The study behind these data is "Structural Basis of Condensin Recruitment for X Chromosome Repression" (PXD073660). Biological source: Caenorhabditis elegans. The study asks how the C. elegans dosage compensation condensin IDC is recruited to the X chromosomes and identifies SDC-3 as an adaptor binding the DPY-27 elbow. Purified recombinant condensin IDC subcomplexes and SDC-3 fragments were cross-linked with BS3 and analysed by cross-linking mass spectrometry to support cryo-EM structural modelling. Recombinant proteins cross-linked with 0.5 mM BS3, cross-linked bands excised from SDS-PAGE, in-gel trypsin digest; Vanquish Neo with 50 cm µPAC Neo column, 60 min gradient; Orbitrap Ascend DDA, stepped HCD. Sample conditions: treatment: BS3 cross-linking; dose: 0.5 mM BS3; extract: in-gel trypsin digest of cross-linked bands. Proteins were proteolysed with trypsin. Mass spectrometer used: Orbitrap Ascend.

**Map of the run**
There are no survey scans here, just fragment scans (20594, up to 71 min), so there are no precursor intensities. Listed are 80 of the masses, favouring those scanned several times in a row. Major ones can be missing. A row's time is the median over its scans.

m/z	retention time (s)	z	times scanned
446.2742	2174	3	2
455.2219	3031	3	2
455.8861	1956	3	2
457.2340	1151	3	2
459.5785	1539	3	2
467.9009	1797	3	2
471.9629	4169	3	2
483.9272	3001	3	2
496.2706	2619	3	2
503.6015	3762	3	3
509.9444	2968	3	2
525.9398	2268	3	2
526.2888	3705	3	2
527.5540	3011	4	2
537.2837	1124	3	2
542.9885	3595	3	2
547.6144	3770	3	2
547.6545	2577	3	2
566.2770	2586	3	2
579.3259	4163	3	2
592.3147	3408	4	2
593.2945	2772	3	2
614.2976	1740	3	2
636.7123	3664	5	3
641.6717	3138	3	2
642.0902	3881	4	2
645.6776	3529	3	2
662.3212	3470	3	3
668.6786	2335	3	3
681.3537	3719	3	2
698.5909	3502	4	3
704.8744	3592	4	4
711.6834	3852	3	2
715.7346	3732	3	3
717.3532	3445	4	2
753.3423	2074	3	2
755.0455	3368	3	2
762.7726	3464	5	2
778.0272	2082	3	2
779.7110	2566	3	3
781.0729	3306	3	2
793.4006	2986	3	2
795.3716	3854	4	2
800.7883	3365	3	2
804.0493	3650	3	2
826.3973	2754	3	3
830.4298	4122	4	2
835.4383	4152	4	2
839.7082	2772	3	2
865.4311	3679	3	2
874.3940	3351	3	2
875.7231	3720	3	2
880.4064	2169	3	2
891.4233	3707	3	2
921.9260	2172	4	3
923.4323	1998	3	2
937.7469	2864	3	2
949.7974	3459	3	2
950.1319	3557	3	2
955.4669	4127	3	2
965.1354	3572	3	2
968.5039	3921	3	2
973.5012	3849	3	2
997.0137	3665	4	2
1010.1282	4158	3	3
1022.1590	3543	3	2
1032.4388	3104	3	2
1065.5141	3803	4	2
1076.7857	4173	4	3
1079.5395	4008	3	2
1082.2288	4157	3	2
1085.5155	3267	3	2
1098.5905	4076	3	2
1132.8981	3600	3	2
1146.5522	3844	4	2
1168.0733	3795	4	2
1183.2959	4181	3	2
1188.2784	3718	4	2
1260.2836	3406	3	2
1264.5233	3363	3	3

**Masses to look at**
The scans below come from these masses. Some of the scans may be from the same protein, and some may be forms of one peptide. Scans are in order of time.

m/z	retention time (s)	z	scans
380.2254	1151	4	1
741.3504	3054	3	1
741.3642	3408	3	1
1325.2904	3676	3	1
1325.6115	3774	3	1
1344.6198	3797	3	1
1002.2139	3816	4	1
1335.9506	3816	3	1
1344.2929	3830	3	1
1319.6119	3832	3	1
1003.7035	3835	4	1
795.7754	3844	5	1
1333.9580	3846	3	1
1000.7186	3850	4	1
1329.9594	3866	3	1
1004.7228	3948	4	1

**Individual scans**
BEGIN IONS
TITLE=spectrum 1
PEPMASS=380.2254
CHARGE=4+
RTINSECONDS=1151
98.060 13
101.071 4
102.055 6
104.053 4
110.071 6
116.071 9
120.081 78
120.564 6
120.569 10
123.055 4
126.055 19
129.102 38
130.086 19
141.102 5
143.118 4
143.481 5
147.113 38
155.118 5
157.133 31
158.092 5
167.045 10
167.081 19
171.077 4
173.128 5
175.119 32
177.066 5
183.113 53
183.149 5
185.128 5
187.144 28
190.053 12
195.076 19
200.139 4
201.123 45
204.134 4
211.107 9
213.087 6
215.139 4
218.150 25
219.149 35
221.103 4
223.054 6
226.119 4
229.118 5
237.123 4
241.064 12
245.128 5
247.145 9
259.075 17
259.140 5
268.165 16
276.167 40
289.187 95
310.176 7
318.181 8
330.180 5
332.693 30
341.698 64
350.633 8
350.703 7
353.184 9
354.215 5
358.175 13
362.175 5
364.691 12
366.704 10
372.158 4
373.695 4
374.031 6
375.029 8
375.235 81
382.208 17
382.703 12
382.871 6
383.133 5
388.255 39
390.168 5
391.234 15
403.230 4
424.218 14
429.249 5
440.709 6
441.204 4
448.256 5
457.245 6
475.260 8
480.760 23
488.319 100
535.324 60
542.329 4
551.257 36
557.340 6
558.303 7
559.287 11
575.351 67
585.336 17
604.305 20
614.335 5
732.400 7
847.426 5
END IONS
First choice: unassigned

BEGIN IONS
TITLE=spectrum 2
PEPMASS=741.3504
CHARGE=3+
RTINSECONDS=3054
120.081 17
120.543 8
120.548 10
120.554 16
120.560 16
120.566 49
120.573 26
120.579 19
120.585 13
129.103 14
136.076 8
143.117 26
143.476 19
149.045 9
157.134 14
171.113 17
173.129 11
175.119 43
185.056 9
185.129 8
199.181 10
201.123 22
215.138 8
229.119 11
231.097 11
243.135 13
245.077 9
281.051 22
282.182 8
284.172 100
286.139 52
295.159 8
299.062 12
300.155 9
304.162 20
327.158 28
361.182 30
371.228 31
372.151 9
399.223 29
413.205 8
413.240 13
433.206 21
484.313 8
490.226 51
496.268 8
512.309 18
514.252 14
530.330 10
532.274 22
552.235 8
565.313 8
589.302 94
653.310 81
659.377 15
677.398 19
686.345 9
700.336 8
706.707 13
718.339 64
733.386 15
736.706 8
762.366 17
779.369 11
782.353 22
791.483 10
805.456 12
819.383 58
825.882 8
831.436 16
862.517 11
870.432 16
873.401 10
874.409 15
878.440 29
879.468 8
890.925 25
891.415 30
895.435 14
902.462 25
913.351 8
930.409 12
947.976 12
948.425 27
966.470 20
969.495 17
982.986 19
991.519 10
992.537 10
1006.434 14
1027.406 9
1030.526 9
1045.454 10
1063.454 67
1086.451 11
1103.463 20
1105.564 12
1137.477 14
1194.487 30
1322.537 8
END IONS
First choice: VADILFNEQMDEREVEER, probability 75%
What each peak is:
| m/z | ion |
|---|---|
| 175.119 | y1 |
| 304.162 | y2 |
| 433.206 | y3 |
| 532.274 | y4 |
| 782.353 | y12^2 |
| 171.113 | b2 |
| 286.139 | b3 |
| 399.223 | b4 |
| 512.309 | b5 |
| 659.377 | b6 |
| 902.462 | b8 |
| 1030.526 | b9 |
| 895.435 | b15^2 |
| 143.117 | a2 |
| 371.228 | a4 |
| 484.313 | a5 |
| 120.081 | immonium F |

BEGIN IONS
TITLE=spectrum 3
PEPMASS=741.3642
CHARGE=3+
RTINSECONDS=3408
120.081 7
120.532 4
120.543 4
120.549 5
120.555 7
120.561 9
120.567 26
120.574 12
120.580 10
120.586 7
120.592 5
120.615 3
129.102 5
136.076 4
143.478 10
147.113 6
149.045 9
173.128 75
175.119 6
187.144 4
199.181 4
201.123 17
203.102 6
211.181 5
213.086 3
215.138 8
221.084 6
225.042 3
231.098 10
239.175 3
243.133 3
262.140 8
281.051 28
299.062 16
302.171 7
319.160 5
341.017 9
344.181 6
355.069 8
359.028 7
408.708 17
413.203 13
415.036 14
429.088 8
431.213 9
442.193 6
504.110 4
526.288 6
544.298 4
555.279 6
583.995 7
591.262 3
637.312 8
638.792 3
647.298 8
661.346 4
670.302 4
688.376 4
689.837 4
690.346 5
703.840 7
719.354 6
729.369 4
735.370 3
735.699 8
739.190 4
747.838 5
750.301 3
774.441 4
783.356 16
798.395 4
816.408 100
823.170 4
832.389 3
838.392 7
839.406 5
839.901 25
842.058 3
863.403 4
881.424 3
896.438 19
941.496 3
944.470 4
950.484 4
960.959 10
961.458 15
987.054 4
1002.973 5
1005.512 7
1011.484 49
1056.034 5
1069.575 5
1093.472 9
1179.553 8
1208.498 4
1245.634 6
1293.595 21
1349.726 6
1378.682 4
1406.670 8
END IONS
First choice: SITEIIAEADNNIPSEQIDK plus a sodium ion in place of a proton (+21.982 Da), site not determined, probability 90%
From: Condensin complex subunit 1 (dpy-28, Q9U2M1)
What each peak is:
| m/z | ion |
|---|---|
| 147.113 | y1 |
| 262.140 | y2 |
| 719.354 | y6 |
| 816.408 | y7 |
| 408.708 | y7^2 |
| 747.838 | y13^2 |
| 783.356 | y14^2 |
| 839.901 | y15^2 |
| 896.438 | y16^2 |
| 960.959 | y17^2 |
| 1011.484 | y18^2 |
| 201.123 | b2 |
| 302.171 | b3 |
| 431.213 | b4 |
| 544.298 | b5 |
| 950.484 | b9 |
| 1179.553 | b11 |
| 1293.595 | b12 |
| 1406.670 | b13 |
| 129.102 | y1-H2O |
| 798.395 | y7-H2O |
| 1002.973 | y18-NH3^2 |
| 413.203 | b4-H2O |
| 526.288 | b5-H2O |
| 173.128 | a2 |
| 1378.682 | a13 |
| 187.144 | internal IT-CO |
| 203.102 | internal TE-CO |
| 213.086 | internal TE-H2O |
| 215.138 | internal IT |
| 231.098 | internal TE |
| 243.133 | internal EI |
| 344.181 | internal ITE |
| 442.193 | internal PSEQ |
| 555.279 | internal PSEQI |
| 670.302 | internal PSEQID |
| 961.458 | y17^2 isotope |

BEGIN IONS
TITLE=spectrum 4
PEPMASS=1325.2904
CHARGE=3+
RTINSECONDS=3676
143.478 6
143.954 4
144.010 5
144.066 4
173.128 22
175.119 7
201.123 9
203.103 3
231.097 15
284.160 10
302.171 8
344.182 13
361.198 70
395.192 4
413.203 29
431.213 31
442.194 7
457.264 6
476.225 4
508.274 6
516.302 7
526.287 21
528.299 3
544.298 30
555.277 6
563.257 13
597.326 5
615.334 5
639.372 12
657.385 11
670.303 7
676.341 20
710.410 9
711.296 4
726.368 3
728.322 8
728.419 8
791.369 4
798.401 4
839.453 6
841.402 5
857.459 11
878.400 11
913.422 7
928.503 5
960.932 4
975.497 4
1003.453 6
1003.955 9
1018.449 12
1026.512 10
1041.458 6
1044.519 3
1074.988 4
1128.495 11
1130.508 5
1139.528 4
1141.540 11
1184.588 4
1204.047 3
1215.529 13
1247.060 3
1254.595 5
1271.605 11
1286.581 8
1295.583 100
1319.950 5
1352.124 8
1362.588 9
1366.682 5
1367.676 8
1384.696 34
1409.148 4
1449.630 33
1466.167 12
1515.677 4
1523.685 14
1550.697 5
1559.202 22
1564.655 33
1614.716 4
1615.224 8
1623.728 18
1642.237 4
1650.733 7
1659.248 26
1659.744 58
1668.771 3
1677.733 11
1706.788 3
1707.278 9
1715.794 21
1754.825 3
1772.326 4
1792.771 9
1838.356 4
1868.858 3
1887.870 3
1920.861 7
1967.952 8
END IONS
Relative to scan 3, the neutral mass is about 1751.78 Da heavier. Shared peaks include scan 3's b2, b3, b4 and b5. Moved by the same mass, divided by the ion's charge: scan 3's y13^2 to 1623.728 (y28^2 here), y14^2 to 1659.248 (y29^2 here), y15^2 to 1715.794 (y30^2 here), y16^2 to 1772.326 (y31^2 here).
First choice: SITEIIAEADNNIPSEQIDKDIDSFSSYSDISDWR, probability 99%
From: Condensin complex subunit 1 (dpy-28, Q9U2M1)
What each peak is:
| m/z | ion |
|---|---|
| 175.119 | y1 |
| 361.198 | y2 |
| 476.225 | y3 |
| 563.257 | y4 |
| 676.341 | y5 |
| 791.369 | y6 |
| 878.400 | y7 |
| 1041.458 | y8 |
| 1128.495 | y9 |
| 1215.529 | y10 |
| 1362.588 | y11 |
| 1449.630 | y12 |
| 1564.655 | y13 |
| 1677.733 | y14 |
| 1792.771 | y15 |
| 1920.861 | y16 |
| 960.932 | y16^2 |
| 1018.449 | y17^2 |
| 1074.988 | y18^2 |
| 1247.060 | y21^2 |
| 1295.583 | y22^2 |
| 1352.124 | y23^2 |
| 1409.148 | y24^2 |
| 1466.167 | y25^2 |
| 1523.685 | y26^2 |
| 1559.202 | y27^2 |
| 1623.728 | y28^2 |
| 1659.248 | y29^2 |
| 1715.794 | y30^2 |
| 1772.326 | y31^2 |
| 201.123 | b2 |
| 302.171 | b3 |
| 431.213 | b4 |
| 544.298 | b5 |
| 657.385 | b6 |
| 728.419 | b7 |
| 857.459 | b8 |
| 928.503 | b9 |
| 1271.605 | b12 |
| 1384.696 | b13 |
| 1130.508 | y19-NH3^2 |
| 1286.581 | y22-H2O^2 |
| 1550.697 | y27-NH3^2 |
| 1614.716 | y28-H2O^2 |
| 1650.733 | y29-NH3^2 |
| 1706.788 | y30-H2O^2 |
| 1707.278 | y30-NH3^2 |
| 284.160 | b3-H2O |
| 413.203 | b4-H2O |
| 526.287 | b5-H2O |
| 639.372 | b6-H2O |
| 710.410 | b7-H2O |
| 839.453 | b8-H2O |
| 1254.595 | b12-NH3 |
| 1366.682 | b13-H2O |
| 1367.676 | b13-NH3 |
| 173.128 | a2 |
| 516.302 | a5 |
| 203.103 | internal TE-CO |
| 231.097 | internal TE |
| 344.182 | internal ITE |
| 442.194 | internal PSEQ |
| 457.264 | internal ITEI |
| 555.277 | internal PSEQI |
| 670.303 | internal PSEQID |
| 1615.224 | y28-H2O^2 isotope |
| 1659.744 | y29^2 isotope |

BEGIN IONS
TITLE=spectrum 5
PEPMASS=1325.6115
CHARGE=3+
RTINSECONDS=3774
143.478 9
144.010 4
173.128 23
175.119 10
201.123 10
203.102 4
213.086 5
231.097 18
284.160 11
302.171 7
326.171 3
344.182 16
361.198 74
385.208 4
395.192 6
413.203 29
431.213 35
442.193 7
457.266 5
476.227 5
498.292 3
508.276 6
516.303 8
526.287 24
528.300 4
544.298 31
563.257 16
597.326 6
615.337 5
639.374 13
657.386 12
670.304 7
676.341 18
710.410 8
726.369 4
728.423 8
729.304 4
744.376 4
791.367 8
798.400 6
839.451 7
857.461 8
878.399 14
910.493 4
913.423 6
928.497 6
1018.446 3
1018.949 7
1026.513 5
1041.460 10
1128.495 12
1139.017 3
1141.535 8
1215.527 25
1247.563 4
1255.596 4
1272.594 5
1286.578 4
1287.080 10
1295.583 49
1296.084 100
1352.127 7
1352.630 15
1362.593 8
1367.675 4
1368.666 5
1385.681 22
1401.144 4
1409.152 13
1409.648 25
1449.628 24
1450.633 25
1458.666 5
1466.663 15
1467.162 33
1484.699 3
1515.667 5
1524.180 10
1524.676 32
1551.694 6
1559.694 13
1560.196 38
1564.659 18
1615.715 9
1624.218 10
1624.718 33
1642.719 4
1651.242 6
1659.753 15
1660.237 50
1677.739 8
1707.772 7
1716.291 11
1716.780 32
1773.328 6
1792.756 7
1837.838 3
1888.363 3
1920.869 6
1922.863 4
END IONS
Against scan 4, this peptide measures about 0.96 Da heavier. Recurring here: scan 4's y13, y14, y15, y16, y17^2, y22^2, y23^2 and y24^2. Shifted by that mass, divided by the ion's charge: scan 4's b12 to 1272.594, b13 to 1385.681, y25^2 to 1466.663, y26^2 to 1524.180, y27^2 to 1559.694.
First choice: SITEIIAEADN[Deamidated]NIPSEQIDKDIDSFSSYSDISDWR, probability 70% / SITEIIAEADNN[Deamidated]IPSEQIDKDIDSFSSYSDISDWR, probability 30%
From: Condensin complex subunit 1 (dpy-28, Q9U2M1)
What each peak is (top candidate):
| m/z | ion |
|---|---|
| 175.119 | y1 |
| 361.198 | y2 |
| 476.227 | y3 |
| 563.257 | y4 |
| 676.341 | y5 |
| 791.367 | y6 |
| 878.399 | y7 |
| 1041.460 | y8 |
| 1128.495 | y9 |
| 1215.527 | y10 |
| 1362.593 | y11 |
| 1449.628 | y12 |
| 1564.659 | y13 |
| 1677.739 | y14 |
| 1792.756 | y15 |
| 1920.869 | y16 |
| 1018.446 | y17^2 |
| 1139.017 | y19^2 |
| 1295.583 | y22^2 |
| 1352.127 | y23^2 |
| 1409.152 | y24^2 |
| 1466.663 | y25^2 |
| 1524.180 | y26^2 |
| 1559.694 | y27^2 |
| 1624.218 | y28^2 |
| 201.123 | b2 |
| 302.171 | b3 |
| 431.213 | b4 |
| 544.298 | b5 |
| 657.386 | b6 |
| 728.423 | b7 |
| 857.461 | b8 |
| 928.497 | b9 |
| 1272.594 | b12 |
| 1385.681 | b13 |
| 1286.578 | y22-H2O^2 |
| 1287.080 | y22-NH3^2 |
| 1515.667 | y26-NH3^2 |
| 1707.772 | y30-NH3^2 |
| 284.160 | b3-H2O |
| 413.203 | b4-H2O |
| 526.287 | b5-H2O |
| 639.374 | b6-H2O |
| 710.410 | b7-H2O |
| 839.451 | b8-H2O |
| 910.493 | b9-H2O |
| 1141.535 | b11-NH3 |
| 1367.675 | b13-H2O |
| 173.128 | a2 |
| 516.303 | a5 |
| 203.102 | internal TE-CO |
| 213.086 | internal TE-H2O |
| 231.097 | internal TE |
| 326.171 | internal ITE-H2O |
| 344.182 | internal ITE |
| 385.208 | internal IAEA |
| 442.193 | internal PSEQ |
| 457.266 | internal ITEI |
| 670.304 | internal PSEQID |
| 1018.949 | y17^2 isotope |
| 1296.084 | y22^2 isotope |
| 1352.630 | y23^2 isotope |
| 1368.666 | b13-H2O isotope |
| 1409.648 | y24^2 isotope |
| 1450.633 | y12 isotope |
| 1467.162 | y25^2 isotope |
| 1524.676 | y26^2 isotope |
| 1560.196 | y27^2 isotope |
| 1624.718 | y28^2 isotope |

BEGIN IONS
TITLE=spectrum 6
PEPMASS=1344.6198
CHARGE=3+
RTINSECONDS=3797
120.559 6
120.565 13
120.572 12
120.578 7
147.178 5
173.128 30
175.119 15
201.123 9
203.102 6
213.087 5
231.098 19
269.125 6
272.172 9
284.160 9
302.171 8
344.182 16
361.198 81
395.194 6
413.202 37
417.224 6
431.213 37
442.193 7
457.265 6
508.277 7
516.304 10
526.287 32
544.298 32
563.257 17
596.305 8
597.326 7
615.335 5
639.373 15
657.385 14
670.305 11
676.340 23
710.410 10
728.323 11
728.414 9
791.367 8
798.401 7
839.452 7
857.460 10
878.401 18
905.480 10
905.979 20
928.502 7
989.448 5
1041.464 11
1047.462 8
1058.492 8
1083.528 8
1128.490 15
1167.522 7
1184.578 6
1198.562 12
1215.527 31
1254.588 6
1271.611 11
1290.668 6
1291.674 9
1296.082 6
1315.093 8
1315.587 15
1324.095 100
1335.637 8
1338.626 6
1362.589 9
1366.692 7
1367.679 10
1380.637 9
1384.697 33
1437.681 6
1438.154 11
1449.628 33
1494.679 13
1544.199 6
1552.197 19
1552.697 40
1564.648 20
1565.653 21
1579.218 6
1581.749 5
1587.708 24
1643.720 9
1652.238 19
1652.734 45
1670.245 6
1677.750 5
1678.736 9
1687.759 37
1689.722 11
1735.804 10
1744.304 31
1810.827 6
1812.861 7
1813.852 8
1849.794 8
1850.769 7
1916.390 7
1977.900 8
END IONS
Against scan 4, the neutral mass is about 57.99 Da heavier. The peaks in common include scan 4's y7, y8, y9, y10, y11, y12, y13 and y14. Moved by the same mass, divided by the ion's charge: that scan's y24^2 to 1438.154, y26^2 to 1552.697, y28^2 to 1652.734.
First choice: SITEIIAEADNNIPSEQIDK[Carboxymethyl]DIDSFSSYSDISDWR, probability 55%
From: Condensin complex subunit 1 (dpy-28, Q9U2M1), if the peptide is right
What each peak is:
| m/z | ion |
|---|---|
| 175.119 | y1 |
| 361.198 | y2 |
| 563.257 | y4 |
| 676.340 | y5 |
| 791.367 | y6 |
| 878.401 | y7 |
| 1041.464 | y8 |
| 1128.490 | y9 |
| 1215.527 | y10 |
| 1362.589 | y11 |
| 1449.628 | y12 |
| 1564.648 | y13 |
| 1677.750 | y14 |
| 1438.154 | y24^2 |
| 1552.697 | y26^2 |
| 1652.734 | y28^2 |
| 1916.390 | y33^2 |
| 201.123 | b2 |
| 302.171 | b3 |
| 431.213 | b4 |
| 544.298 | b5 |
| 657.385 | b6 |
| 728.414 | b7 |
| 857.460 | b8 |
| 928.502 | b9 |
| 1271.611 | b12 |
| 1384.697 | b13 |
| 1335.637 | b24^2 |
| 1315.587 | y22-H2O^2 |
| 1643.720 | y28-H2O^2 |
| 284.160 | b3-H2O |
| 413.202 | b4-H2O |
| 526.287 | b5-H2O |
| 639.373 | b6-H2O |
| 710.410 | b7-H2O |
| 839.452 | b8-H2O |
| 1254.588 | b12-NH3 |
| 1366.692 | b13-H2O |
| 1367.679 | b13-NH3 |
| 1670.245 | b30-NH3^2 |
| 173.128 | a2 |
| 516.304 | a5 |
| 1338.626 | p-H2O^3 |
| 203.102 | internal TE-CO |
| 213.087 | internal TE-H2O |
| 231.098 | internal TE |
| 344.182 | internal ITE |
| 442.193 | internal PSEQ |
| 457.265 | internal ITEI |
| 670.305 | internal PSEQID |
| 1565.653 | y13 isotope |

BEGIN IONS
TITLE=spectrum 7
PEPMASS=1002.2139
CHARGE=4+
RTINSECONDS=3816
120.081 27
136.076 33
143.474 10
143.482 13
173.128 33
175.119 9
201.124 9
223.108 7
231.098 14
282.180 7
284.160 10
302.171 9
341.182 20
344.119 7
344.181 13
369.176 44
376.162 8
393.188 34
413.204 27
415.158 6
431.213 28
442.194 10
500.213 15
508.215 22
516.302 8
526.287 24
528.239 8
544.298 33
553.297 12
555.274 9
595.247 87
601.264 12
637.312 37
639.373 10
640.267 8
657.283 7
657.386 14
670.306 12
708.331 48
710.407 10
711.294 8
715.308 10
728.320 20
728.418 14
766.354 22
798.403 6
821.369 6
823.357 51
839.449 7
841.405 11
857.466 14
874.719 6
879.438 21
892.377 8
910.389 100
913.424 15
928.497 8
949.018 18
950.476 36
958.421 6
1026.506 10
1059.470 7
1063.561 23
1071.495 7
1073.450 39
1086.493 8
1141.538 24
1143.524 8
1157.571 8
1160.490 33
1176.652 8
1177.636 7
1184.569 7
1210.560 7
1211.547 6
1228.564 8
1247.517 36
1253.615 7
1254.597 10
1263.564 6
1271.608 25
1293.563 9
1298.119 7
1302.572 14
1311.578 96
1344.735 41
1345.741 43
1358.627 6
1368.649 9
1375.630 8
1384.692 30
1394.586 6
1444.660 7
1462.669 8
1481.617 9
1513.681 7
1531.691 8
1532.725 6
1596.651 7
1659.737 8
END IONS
Compared with scan 4, the neutral mass is about 31.98 Da heavier. The peaks in common include that scan's b5, b6, b7, b8, b9, b12, b13 and y1. Shifted by that mass: scan 4's y3 to 508.215, y4 to 595.247, y5 to 708.331, y6 to 823.357, y7 to 910.389.
First choice: SITEIIAEADNNIPSEQIDKDIDSFSSYSDISDW[Dioxidation]R, probability 90%
From: Condensin complex subunit 1 (dpy-28, Q9U2M1)
What each peak is:
| m/z | ion |
|---|---|
| 175.119 | y1 |
| 393.188 | y2 |
| 508.215 | y3 |
| 595.247 | y4 |
| 708.331 | y5 |
| 823.357 | y6 |
| 910.389 | y7 |
| 1073.450 | y8 |
| 1160.490 | y9 |
| 1247.517 | y10 |
| 1394.586 | y11 |
| 1481.617 | y12 |
| 1596.651 | y13 |
| 1311.578 | y22^2 |
| 874.719 | y22^3 |
| 201.124 | b2 |
| 302.171 | b3 |
| 431.213 | b4 |
| 544.298 | b5 |
| 657.386 | b6 |
| 728.418 | b7 |
| 857.466 | b8 |
| 928.497 | b9 |
| 1157.571 | b11 |
| 1271.608 | b12 |
| 1384.692 | b13 |
| 376.162 | y2-NH3 |
| 892.377 | y7-H2O |
| 1302.572 | y22-H2O^2 |
| 284.160 | b3-H2O |
| 413.204 | b4-H2O |
| 526.287 | b5-H2O |
| 639.373 | b6-H2O |
| 710.407 | b7-H2O |
| 839.449 | b8-H2O |
| 1298.119 | b24-NH3^2 |
| 173.128 | a2 |
| 516.302 | a5 |
| 231.098 | internal TE |
| 344.119 | internal DNN |
| 344.181 | internal ITE |
| 415.158 | internal ADNN |
| 442.194 | internal PSEQ |
| 555.274 | internal PSEQI |
| 670.306 | internal PSEQID |
| 120.081 | immonium F |
| 136.076 | immonium Y |

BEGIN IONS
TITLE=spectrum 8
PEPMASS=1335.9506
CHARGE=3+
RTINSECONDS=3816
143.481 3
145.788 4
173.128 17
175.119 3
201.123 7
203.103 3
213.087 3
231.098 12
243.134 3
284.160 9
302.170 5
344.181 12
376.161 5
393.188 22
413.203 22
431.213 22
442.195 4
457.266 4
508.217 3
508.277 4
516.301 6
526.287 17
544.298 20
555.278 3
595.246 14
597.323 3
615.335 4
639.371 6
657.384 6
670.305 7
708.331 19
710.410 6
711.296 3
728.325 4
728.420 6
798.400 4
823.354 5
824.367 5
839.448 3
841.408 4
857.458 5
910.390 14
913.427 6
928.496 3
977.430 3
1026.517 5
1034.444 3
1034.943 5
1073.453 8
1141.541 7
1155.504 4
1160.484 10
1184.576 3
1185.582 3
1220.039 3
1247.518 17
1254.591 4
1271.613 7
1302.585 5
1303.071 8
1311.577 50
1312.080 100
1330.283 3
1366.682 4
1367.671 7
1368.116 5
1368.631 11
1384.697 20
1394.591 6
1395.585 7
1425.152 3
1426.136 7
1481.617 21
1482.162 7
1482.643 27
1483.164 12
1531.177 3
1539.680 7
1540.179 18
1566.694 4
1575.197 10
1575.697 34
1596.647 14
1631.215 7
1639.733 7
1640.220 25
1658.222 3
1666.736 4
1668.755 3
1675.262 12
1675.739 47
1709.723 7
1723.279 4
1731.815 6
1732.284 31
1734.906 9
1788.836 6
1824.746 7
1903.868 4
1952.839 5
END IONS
Same neutral mass as scan 7, at another charge and at about the same time. The peaks in common include that scan's y7, y8, y9, y10, y11, y12, y13 and y22^2.
First choice: SITEIIAEADNNIPSEQIDKDIDSFSSYSDISDW[Dioxidation]R, probability 90%
From: Condensin complex subunit 1 (dpy-28, Q9U2M1)
What each peak is:
| m/z | ion |
|---|---|
| 175.119 | y1 |
| 393.188 | y2 |
| 508.217 | y3 |
| 595.246 | y4 |
| 708.331 | y5 |
| 823.354 | y6 |
| 910.390 | y7 |
| 1073.453 | y8 |
| 1160.484 | y9 |
| 1247.518 | y10 |
| 1394.591 | y11 |
| 1481.617 | y12 |
| 1596.647 | y13 |
| 1709.723 | y14 |
| 1824.746 | y15 |
| 1952.839 | y16 |
| 1034.444 | y17^2 |
| 1311.577 | y22^2 |
| 1368.116 | y23^2 |
| 1425.152 | y24^2 |
| 1482.162 | y25^2 |
| 1539.680 | y26^2 |
| 1575.197 | y27^2 |
| 1639.733 | y28^2 |
| 201.123 | b2 |
| 302.170 | b3 |
| 431.213 | b4 |
| 544.298 | b5 |
| 657.384 | b6 |
| 728.420 | b7 |
| 857.458 | b8 |
| 928.496 | b9 |
| 1271.613 | b12 |
| 1384.697 | b13 |
| 376.161 | y2-NH3 |
| 1302.585 | y22-H2O^2 |
| 1303.071 | y22-NH3^2 |
| 1531.177 | y26-NH3^2 |
| 1566.694 | y27-NH3^2 |
| 1631.215 | y28-NH3^2 |
| 1666.736 | y29-NH3^2 |
| 1723.279 | y30-NH3^2 |
| 284.160 | b3-H2O |
| 413.203 | b4-H2O |
| 526.287 | b5-H2O |
| 639.371 | b6-H2O |
| 710.410 | b7-H2O |
| 839.448 | b8-H2O |
| 1254.591 | b12-NH3 |
| 1366.682 | b13-H2O |
| 1367.671 | b13-NH3 |
| 173.128 | a2 |
| 516.301 | a5 |
| 1330.283 | p-NH3^3 |
| 203.103 | internal TE-CO |
| 213.087 | internal TE-H2O |
| 231.098 | internal TE |
| 243.134 | internal EI |
| 344.181 | internal ITE |
| 442.195 | internal PSEQ |
| 457.266 | internal ITEI |
| 555.278 | internal PSEQI |
| 670.305 | internal PSEQID |
| 1034.943 | y17^2 isotope |
| 1312.080 | y22^2 isotope |
| 1395.585 | y11 isotope |
| 1540.179 | y26^2 isotope |
| 1575.697 | y27^2 isotope |

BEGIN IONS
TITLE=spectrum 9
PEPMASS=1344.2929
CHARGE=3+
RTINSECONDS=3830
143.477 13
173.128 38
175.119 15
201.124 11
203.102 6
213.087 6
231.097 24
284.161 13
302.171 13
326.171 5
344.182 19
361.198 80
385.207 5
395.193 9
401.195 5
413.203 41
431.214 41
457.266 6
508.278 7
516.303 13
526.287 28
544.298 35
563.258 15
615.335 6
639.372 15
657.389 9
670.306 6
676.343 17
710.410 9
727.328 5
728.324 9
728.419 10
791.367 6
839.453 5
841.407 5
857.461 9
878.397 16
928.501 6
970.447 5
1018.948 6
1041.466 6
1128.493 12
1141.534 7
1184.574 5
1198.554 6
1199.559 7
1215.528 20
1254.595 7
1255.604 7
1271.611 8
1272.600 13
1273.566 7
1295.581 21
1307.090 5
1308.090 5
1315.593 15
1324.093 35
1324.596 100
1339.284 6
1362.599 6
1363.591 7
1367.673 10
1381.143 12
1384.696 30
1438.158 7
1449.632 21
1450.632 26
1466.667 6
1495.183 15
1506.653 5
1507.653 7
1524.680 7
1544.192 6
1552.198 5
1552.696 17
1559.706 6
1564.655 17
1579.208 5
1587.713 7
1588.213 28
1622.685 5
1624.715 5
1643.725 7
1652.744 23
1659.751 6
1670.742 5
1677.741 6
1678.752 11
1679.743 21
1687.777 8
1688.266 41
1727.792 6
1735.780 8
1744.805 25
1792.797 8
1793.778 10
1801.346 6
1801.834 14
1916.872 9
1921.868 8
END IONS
First choice: SITEIIAEADNNIPSEQIDK[Carbamidomethyl]DIDSFSSYSDISDWR, probability 30% / SITEIIAEADNNIPSEQIDKD[Carbamidomethyl]IDSFSSYSDISDWR, probability 15% / SITEIIAEADNNIPSEQID[Carbamidomethyl]KDIDSFSSYSDISDWR, probability 15% / SITEIIAEADNNIPSE[Carbamidomethyl]QIDKDIDSFSSYSDISDWR, probability 10%
From: Condensin complex subunit 1 (dpy-28, Q9U2M1), if the peptide is right
What each peak is (top candidate):
| m/z | ion |
|---|---|
| 175.119 | y1 |
| 361.198 | y2 |
| 563.258 | y4 |
| 676.343 | y5 |
| 791.367 | y6 |
| 878.397 | y7 |
| 1041.466 | y8 |
| 1128.493 | y9 |
| 1215.528 | y10 |
| 1362.599 | y11 |
| 1449.632 | y12 |
| 1564.655 | y13 |
| 1677.741 | y14 |
| 1324.093 | y22^2 |
| 1552.198 | y26^2 |
| 1587.713 | y27^2 |
| 201.124 | b2 |
| 302.171 | b3 |
| 431.214 | b4 |
| 544.298 | b5 |
| 657.389 | b6 |
| 728.419 | b7 |
| 857.461 | b8 |
| 928.501 | b9 |
| 1271.611 | b12 |
| 1384.696 | b13 |
| 1579.208 | y27-NH3^2 |
| 1643.725 | y28-NH3^2 |
| 1678.752 | y29-H2O^2 |
| 1735.780 | y30-NH3^2 |
| 284.161 | b3-H2O |
| 413.203 | b4-H2O |
| 526.287 | b5-H2O |
| 639.372 | b6-H2O |
| 710.410 | b7-H2O |
| 839.453 | b8-H2O |
| 1254.595 | b12-NH3 |
| 1367.673 | b13-NH3 |
| 173.128 | a2 |
| 516.303 | a5 |
| 203.102 | internal TE-CO |
| 213.087 | internal TE-H2O |
| 231.097 | internal TE |
| 326.171 | internal ITE-H2O |
| 344.182 | internal ITE |
| 385.207 | internal IAEA |
| 457.266 | internal ITEI |
| 670.306 | internal PSEQID |
| 1255.604 | b12-NH3 isotope |
| 1324.596 | y22^2 isotope |
| 1363.591 | y11 isotope |
| 1450.632 | y12 isotope |

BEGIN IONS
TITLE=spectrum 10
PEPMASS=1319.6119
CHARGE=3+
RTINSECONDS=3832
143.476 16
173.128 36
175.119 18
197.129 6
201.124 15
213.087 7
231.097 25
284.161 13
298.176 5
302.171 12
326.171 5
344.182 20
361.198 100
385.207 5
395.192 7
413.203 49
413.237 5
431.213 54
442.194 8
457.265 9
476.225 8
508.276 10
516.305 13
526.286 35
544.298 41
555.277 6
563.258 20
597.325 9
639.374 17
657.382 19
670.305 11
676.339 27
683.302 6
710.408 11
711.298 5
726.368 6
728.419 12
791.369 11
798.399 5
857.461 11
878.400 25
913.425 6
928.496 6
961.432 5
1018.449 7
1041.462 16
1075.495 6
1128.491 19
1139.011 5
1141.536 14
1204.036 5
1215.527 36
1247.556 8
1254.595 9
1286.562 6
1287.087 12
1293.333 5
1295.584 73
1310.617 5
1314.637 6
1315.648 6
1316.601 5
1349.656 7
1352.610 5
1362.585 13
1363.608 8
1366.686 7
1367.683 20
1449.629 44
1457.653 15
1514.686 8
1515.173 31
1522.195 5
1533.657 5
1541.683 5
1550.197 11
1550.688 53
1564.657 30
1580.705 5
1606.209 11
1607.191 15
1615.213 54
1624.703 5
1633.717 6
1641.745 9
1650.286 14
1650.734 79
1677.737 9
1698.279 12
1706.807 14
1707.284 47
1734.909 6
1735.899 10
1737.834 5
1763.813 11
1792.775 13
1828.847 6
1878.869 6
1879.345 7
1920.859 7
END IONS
First choice: SITEIIAEADN[Ammonia-loss]NIPSEQIDKDIDSFSSYSDISDWR, probability 35% / SITEIIAEADNN[Ammonia-loss]IPSEQIDKDIDSFSSYSDISDWR, probability 35%
From: Condensin complex subunit 1 (dpy-28, Q9U2M1), if the peptide is right
What each peak is (top candidate):
| m/z | ion |
|---|---|
| 175.119 | y1 |
| 361.198 | y2 |
| 476.225 | y3 |
| 563.258 | y4 |
| 676.339 | y5 |
| 791.369 | y6 |
| 878.400 | y7 |
| 1041.462 | y8 |
| 1128.491 | y9 |
| 1215.527 | y10 |
| 1362.585 | y11 |
| 1449.629 | y12 |
| 1564.657 | y13 |
| 1677.737 | y14 |
| 1792.775 | y15 |
| 1920.859 | y16 |
| 1018.449 | y17^2 |
| 1139.011 | y19^2 |
| 1295.584 | y22^2 |
| 1457.653 | y25^2 |
| 1515.173 | y26^2 |
| 1550.688 | y27^2 |
| 1615.213 | y28^2 |
| 1650.734 | y29^2 |
| 1707.284 | y30^2 |
| 1763.813 | y31^2 |
| 1878.869 | y33^2 |
| 201.124 | b2 |
| 302.171 | b3 |
| 431.213 | b4 |
| 544.298 | b5 |
| 657.382 | b6 |
| 728.419 | b7 |
| 857.461 | b8 |
| 928.496 | b9 |
| 1254.595 | b12 |
| 1367.683 | b13 |
| 1541.683 | y27-H2O^2 |
| 1606.209 | y28-H2O^2 |
| 1698.279 | y30-H2O^2 |
| 284.161 | b3-H2O |
| 413.203 | b4-H2O |
| 526.286 | b5-H2O |
| 639.374 | b6-H2O |
| 710.408 | b7-H2O |
| 1349.656 | b13-H2O |
| 173.128 | a2 |
| 516.305 | a5 |
| 213.087 | internal TE-H2O |
| 231.097 | internal TE |
| 298.176 | internal IPS |
| 326.171 | internal ITE-H2O |
| 344.182 | internal ITE |
| 385.207 | internal IAEA |
| 442.194 | internal PSEQ |
| 457.265 | internal ITEI |
| 555.277 | internal PSEQI |
| 670.305 | internal PSEQID |

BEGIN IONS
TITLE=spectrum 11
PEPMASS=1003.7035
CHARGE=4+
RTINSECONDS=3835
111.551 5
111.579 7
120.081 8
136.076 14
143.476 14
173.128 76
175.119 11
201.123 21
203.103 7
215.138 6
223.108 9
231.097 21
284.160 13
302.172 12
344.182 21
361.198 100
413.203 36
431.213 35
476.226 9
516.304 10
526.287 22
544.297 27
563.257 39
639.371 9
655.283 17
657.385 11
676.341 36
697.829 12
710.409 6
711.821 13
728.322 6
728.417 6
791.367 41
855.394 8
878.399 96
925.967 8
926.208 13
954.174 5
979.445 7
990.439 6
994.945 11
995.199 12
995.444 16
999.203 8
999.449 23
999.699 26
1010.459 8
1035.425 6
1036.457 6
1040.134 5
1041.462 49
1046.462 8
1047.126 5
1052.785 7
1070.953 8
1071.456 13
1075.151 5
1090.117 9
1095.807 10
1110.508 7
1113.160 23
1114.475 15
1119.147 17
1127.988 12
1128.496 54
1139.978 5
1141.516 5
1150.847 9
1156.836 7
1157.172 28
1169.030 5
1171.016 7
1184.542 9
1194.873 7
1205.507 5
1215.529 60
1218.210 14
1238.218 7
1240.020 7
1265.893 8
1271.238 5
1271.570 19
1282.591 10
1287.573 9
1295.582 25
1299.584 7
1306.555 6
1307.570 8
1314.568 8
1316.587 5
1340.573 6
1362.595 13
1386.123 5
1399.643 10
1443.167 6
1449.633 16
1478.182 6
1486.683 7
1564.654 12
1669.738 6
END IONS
Against scan 4, this peptide measures about 37.94 Da heavier. The peaks in common include that scan's y7, y8, y9, y10, y11, y12, y13 and y22^2.
First choice: SITEIIAEADNNIPSEQIDKDIDSFSSYSDISDWR plus a calcium ion in place of two protons (+37.947 Da), site not determined, probability 90%
From: Condensin complex subunit 1 (dpy-28, Q9U2M1)
What each peak is:
| m/z | ion |
|---|---|
| 175.119 | y1 |
| 361.198 | y2 |
| 476.226 | y3 |
| 563.257 | y4 |
| 676.341 | y5 |
| 791.367 | y6 |
| 878.399 | y7 |
| 1041.462 | y8 |
| 1128.496 | y9 |
| 1215.529 | y10 |
| 1362.595 | y11 |
| 1449.633 | y12 |
| 1564.654 | y13 |
| 1295.582 | y22^2 |
| 1119.147 | y29^3 |
| 1156.836 | y30^3 |
| 1271.238 | y33^3 |
| 201.123 | b2 |
| 302.172 | b3 |
| 431.213 | b4 |
| 544.297 | b5 |
| 657.385 | b6 |
| 728.417 | b7 |
| 284.160 | b3-H2O |
| 413.203 | b4-H2O |
| 526.287 | b5-H2O |
| 639.371 | b6-H2O |
| 710.409 | b7-H2O |
| 173.128 | a2 |
| 516.304 | a5 |
| 999.203 | p-H2O^4 |
| 999.449 | p-NH3^4 |
| 203.103 | internal TE-CO |
| 215.138 | internal IT |
| 231.097 | internal TE |
| 344.182 | internal ITE |
| 120.081 | immonium F |
| 136.076 | immonium Y |
| 999.699 | p-NH3^4 isotope |
| 1157.172 | y30^3 isotope |
| 1271.570 | y33^3 isotope |

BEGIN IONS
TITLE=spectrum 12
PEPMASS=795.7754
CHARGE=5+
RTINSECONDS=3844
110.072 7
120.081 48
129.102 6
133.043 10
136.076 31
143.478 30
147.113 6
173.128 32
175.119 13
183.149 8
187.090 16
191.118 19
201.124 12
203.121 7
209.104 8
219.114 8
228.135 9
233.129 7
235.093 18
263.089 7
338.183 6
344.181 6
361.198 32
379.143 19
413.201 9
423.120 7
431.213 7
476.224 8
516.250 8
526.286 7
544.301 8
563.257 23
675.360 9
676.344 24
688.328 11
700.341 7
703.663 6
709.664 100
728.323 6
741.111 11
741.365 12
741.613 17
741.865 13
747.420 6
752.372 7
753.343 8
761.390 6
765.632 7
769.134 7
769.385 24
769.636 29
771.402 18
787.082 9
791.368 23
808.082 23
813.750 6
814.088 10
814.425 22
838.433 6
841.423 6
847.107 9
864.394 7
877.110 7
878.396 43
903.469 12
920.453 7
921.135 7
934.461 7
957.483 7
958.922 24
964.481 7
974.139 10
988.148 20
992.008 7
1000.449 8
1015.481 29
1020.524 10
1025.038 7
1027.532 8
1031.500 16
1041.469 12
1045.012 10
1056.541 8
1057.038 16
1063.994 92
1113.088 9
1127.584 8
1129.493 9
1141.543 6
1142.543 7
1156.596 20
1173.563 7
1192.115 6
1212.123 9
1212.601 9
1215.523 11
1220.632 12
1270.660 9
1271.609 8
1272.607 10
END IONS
First choice: SITEIIAEADNNIPSEQIDKDIDSFSSYSDISDWR as its M+1 isotope, probability 85%
From: Condensin complex subunit 1 (dpy-28, Q9U2M1)
What each peak is:
| m/z | ion |
|---|---|
| 175.119 | y1 |
| 361.198 | y2 |
| 476.224 | y3 |
| 563.257 | y4 |
| 676.344 | y5 |
| 791.368 | y6 |
| 878.396 | y7 |
| 1041.469 | y8 |
| 1215.523 | y10 |
| 201.124 | b2 |
| 431.213 | b4 |
| 544.301 | b5 |
| 1271.609 | b12 |
| 413.201 | b4-H2O |
| 526.286 | b5-H2O |
| 173.128 | a2 |
| 344.181 | internal ITE |
| 120.081 | immonium F |
| 136.076 | immonium Y |
| 1272.607 | b12 isotope |

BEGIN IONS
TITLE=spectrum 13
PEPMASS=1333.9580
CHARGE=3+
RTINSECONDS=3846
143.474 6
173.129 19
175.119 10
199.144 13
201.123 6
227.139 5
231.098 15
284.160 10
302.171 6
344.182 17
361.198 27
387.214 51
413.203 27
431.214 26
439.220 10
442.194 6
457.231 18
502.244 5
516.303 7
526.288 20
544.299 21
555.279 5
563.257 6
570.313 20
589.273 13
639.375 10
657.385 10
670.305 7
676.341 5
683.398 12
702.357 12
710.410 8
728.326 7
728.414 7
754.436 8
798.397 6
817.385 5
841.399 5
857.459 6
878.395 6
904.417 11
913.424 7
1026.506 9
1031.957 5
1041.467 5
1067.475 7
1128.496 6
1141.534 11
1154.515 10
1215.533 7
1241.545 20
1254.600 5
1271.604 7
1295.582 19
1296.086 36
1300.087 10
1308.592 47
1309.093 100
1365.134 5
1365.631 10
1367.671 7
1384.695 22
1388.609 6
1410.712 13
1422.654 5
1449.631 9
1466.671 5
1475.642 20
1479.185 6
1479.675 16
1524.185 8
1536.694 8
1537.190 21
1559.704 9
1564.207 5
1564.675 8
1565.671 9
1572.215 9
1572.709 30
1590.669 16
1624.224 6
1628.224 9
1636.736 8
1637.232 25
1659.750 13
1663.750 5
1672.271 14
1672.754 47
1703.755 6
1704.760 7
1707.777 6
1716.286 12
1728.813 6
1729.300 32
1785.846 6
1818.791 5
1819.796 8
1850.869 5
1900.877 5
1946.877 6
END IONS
First choice: unassigned

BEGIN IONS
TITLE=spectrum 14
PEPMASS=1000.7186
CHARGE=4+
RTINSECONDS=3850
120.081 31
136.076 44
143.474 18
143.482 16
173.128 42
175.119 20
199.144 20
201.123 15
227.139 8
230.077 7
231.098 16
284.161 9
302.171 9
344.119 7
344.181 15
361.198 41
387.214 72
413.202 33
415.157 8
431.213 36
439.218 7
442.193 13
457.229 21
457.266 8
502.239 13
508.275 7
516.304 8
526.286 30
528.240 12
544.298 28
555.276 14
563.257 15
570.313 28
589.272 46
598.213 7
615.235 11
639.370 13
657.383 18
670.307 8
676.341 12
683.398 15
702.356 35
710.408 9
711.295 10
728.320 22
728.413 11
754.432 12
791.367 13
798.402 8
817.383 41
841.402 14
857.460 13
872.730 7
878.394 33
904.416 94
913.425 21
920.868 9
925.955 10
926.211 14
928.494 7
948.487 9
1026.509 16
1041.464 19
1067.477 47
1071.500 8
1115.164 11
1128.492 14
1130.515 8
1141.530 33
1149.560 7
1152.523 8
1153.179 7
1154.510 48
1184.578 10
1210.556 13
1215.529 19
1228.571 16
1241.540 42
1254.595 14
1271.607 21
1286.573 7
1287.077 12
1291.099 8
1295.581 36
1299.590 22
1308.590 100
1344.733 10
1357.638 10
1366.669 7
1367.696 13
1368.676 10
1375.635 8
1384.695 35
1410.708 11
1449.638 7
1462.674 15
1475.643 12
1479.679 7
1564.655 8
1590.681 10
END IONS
First choice: unidentified

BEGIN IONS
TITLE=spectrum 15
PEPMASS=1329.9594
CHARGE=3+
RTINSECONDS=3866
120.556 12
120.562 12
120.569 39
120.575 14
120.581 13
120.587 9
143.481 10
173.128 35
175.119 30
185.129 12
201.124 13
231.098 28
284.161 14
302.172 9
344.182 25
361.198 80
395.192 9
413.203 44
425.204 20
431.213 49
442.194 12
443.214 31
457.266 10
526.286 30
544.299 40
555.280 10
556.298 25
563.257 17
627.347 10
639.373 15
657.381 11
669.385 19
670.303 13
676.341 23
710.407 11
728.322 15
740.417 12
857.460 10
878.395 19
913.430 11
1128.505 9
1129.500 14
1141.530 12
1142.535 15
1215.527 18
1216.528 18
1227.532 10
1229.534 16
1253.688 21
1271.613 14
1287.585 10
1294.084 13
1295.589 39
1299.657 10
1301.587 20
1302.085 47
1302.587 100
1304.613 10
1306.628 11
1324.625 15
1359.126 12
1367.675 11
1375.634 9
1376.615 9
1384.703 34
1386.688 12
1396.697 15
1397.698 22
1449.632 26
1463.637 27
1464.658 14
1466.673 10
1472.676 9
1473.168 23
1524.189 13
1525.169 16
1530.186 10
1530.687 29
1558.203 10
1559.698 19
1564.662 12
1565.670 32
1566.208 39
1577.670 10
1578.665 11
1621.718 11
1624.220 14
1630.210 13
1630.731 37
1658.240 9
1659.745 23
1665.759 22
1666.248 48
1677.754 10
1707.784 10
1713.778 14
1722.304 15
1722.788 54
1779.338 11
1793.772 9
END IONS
First choice: SITEIIAEADNNIPSE[Methyl]QIDKDIDSFSSYSDISDWR, probability 35% / SITEIIAEADNNIPSEQIDK[Methyl]DIDSFSSYSDISDWR, probability 25% / SITEIIAEADNNIPSEQID[Methyl]KDIDSFSSYSDISDWR, probability 5% / SITEIIAEADNNIPSEQIDKD[Methyl]IDSFSSYSDISDWR, probability 5%
From: Condensin complex subunit 1 (dpy-28, Q9U2M1), if the peptide is right
What each peak is (top candidate):
| m/z | ion |
|---|---|
| 175.119 | y1 |
| 361.198 | y2 |
| 563.257 | y4 |
| 676.341 | y5 |
| 878.395 | y7 |
| 1128.505 | y9 |
| 1215.527 | y10 |
| 1449.632 | y12 |
| 1564.662 | y13 |
| 1677.754 | y14 |
| 1302.587 | y22^2 |
| 1359.126 | y23^2 |
| 1473.168 | y25^2 |
| 1530.687 | y26^2 |
| 1566.208 | y27^2 |
| 1630.731 | y28^2 |
| 1666.248 | y29^2 |
| 1722.788 | y30^2 |
| 1779.338 | y31^2 |
| 201.124 | b2 |
| 302.172 | b3 |
| 431.213 | b4 |
| 544.299 | b5 |
| 657.381 | b6 |
| 857.460 | b8 |
| 1271.613 | b12 |
| 1384.703 | b13 |
| 1659.745 | y14-H2O |
| 1294.084 | y22-NH3^2 |
| 1464.658 | y25-NH3^2 |
| 1621.718 | y28-H2O^2 |
| 1713.778 | y30-H2O^2 |
| 284.161 | b3-H2O |
| 413.203 | b4-H2O |
| 526.286 | b5-H2O |
| 639.373 | b6-H2O |
| 710.407 | b7-H2O |
| 1367.675 | b13-NH3 |
| 173.128 | a2 |
| 185.129 | internal IA |
| 231.098 | internal TE |
| 344.182 | internal ITE |
| 457.266 | internal ITEI |
| 1216.528 | y10 isotope |

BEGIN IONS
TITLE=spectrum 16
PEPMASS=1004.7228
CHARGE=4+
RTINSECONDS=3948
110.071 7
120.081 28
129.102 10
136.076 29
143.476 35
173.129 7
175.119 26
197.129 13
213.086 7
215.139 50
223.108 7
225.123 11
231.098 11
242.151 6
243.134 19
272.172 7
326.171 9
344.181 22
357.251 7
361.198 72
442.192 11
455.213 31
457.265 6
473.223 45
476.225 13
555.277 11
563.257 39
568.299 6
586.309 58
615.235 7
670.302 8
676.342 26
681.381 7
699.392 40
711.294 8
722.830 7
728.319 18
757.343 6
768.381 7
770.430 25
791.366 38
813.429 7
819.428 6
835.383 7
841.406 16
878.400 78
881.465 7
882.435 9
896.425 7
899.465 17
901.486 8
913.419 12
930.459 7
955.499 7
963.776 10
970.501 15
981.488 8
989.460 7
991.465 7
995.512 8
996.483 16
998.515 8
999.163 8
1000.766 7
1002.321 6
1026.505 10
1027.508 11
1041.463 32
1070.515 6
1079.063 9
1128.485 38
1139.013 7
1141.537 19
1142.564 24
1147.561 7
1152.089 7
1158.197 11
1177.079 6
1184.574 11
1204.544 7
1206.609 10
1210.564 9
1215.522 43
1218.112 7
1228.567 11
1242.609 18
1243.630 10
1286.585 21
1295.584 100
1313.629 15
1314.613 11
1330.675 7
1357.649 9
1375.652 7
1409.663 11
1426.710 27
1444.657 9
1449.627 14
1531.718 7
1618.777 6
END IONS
Against scan 4, this peptide measures about 42.01 Da heavier. Shared peaks include that scan's y5, y6, y7, y8, y9, y10, y12 and y22^2. Shifted by that mass: that scan's b2 to 243.134, b3 to 344.181, b4 to 473.223, b5 to 586.309, b6 to 699.392.
First choice: [Acetyl]-SITEIIAEADNNIPSEQIDKDIDSFSSYSDISDWR, probability 85%
From: Condensin complex subunit 1 (dpy-28, Q9U2M1)
What each peak is:
| m/z | ion |
|---|---|
| 175.119 | y1 |
| 361.198 | y2 |
| 476.225 | y3 |
| 563.257 | y4 |
| 676.342 | y5 |
| 791.366 | y6 |
| 878.400 | y7 |
| 1041.463 | y8 |
| 1128.485 | y9 |
| 1215.522 | y10 |
| 1449.627 | y12 |
| 1139.013 | y19^2 |
| 1295.584 | y22^2 |
| 243.134 | b2 |
| 344.181 | b3 |
| 473.223 | b4 |
| 586.309 | b5 |
| 699.392 | b6 |
| 770.430 | b7 |
| 899.465 | b8 |
| 970.501 | b9 |
| 1313.629 | b12 |
| 1426.710 | b13 |
| 1286.585 | y22-H2O^2 |
| 225.123 | b2-H2O |
| 326.171 | b3-H2O |
| 455.213 | b4-H2O |
| 568.299 | b5-H2O |
| 681.381 | b6-H2O |
| 881.465 | b8-H2O |
| 1409.663 | b13-NH3 |
| 215.139 | a2 |
| 213.086 | internal TE-H2O |
| 231.098 | internal TE |
| 242.151 | internal QI |
| 442.192 | internal PSEQ |
| 457.265 | internal ITEI |
| 555.277 | internal PSEQI |
| 670.302 | internal PSEQID |
| 120.081 | immonium F |
| 136.076 | immonium Y |

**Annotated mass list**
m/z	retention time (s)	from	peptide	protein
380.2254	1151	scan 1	not assigned	-
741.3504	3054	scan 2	VADILFNEQMDEREVEER (uncertain)	-
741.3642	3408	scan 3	SITEIIAEADNNIPSEQIDK with a sodium ion in place of a proton (+21.982 Da); the site is not settled	dpy-28
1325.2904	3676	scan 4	SITEIIAEADNNIPSEQIDKDIDSFSSYSDISDWR	dpy-28
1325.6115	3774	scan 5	SITEIIAEADN[Deamidated]NIPSEQIDKDIDSFSSYSDISDWR (site uncertain)	dpy-28
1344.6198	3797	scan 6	SITEIIAEADNNIPSEQIDK[Carboxymethyl]DIDSFSSYSDISDWR (uncertain)	dpy-28, if the peptide is right
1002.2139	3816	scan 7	SITEIIAEADNNIPSEQIDKDIDSFSSYSDISDW[Dioxidation]R	dpy-28
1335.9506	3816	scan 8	SITEIIAEADNNIPSEQIDKDIDSFSSYSDISDW[Dioxidation]R	dpy-28
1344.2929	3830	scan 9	SITEIIAEADNNIPSEQIDK[Carbamidomethyl]DIDSFSSYSDISDWR (only a guess)	dpy-28, if the peptide is right
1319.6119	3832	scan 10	SITEIIAEADN[Ammonia-loss]NIPSEQIDKDIDSFSSYSDISDWR (only a guess)	dpy-28, if the peptide is right
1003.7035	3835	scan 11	SITEIIAEADNNIPSEQIDKDIDSFSSYSDISDWR plus a calcium ion in place of two protons (+37.947 Da), site not determined	dpy-28
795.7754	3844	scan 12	SITEIIAEADNNIPSEQIDKDIDSFSSYSDISDWR as its M+1 isotope	dpy-28
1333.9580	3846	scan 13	not assigned	-
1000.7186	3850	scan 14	not assigned	-
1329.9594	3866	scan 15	SITEIIAEADNNIPSE[Methyl]QIDKDIDSFSSYSDISDWR (only a guess)	dpy-28, if the peptide is right
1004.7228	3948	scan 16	[Acetyl]-SITEIIAEADNNIPSEQIDKDIDSFSSYSDISDWR	dpy-28

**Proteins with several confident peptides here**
- Scans 3, 4, 5, 7, 8, 11, 12 and 16: 2 peptides of Condensin complex subunit 1 (dpy-28, Q9U2M1). These scans cover residues 47-81 of its 1499 residues. Scans 6, 9, 10 and 15 may belong here too.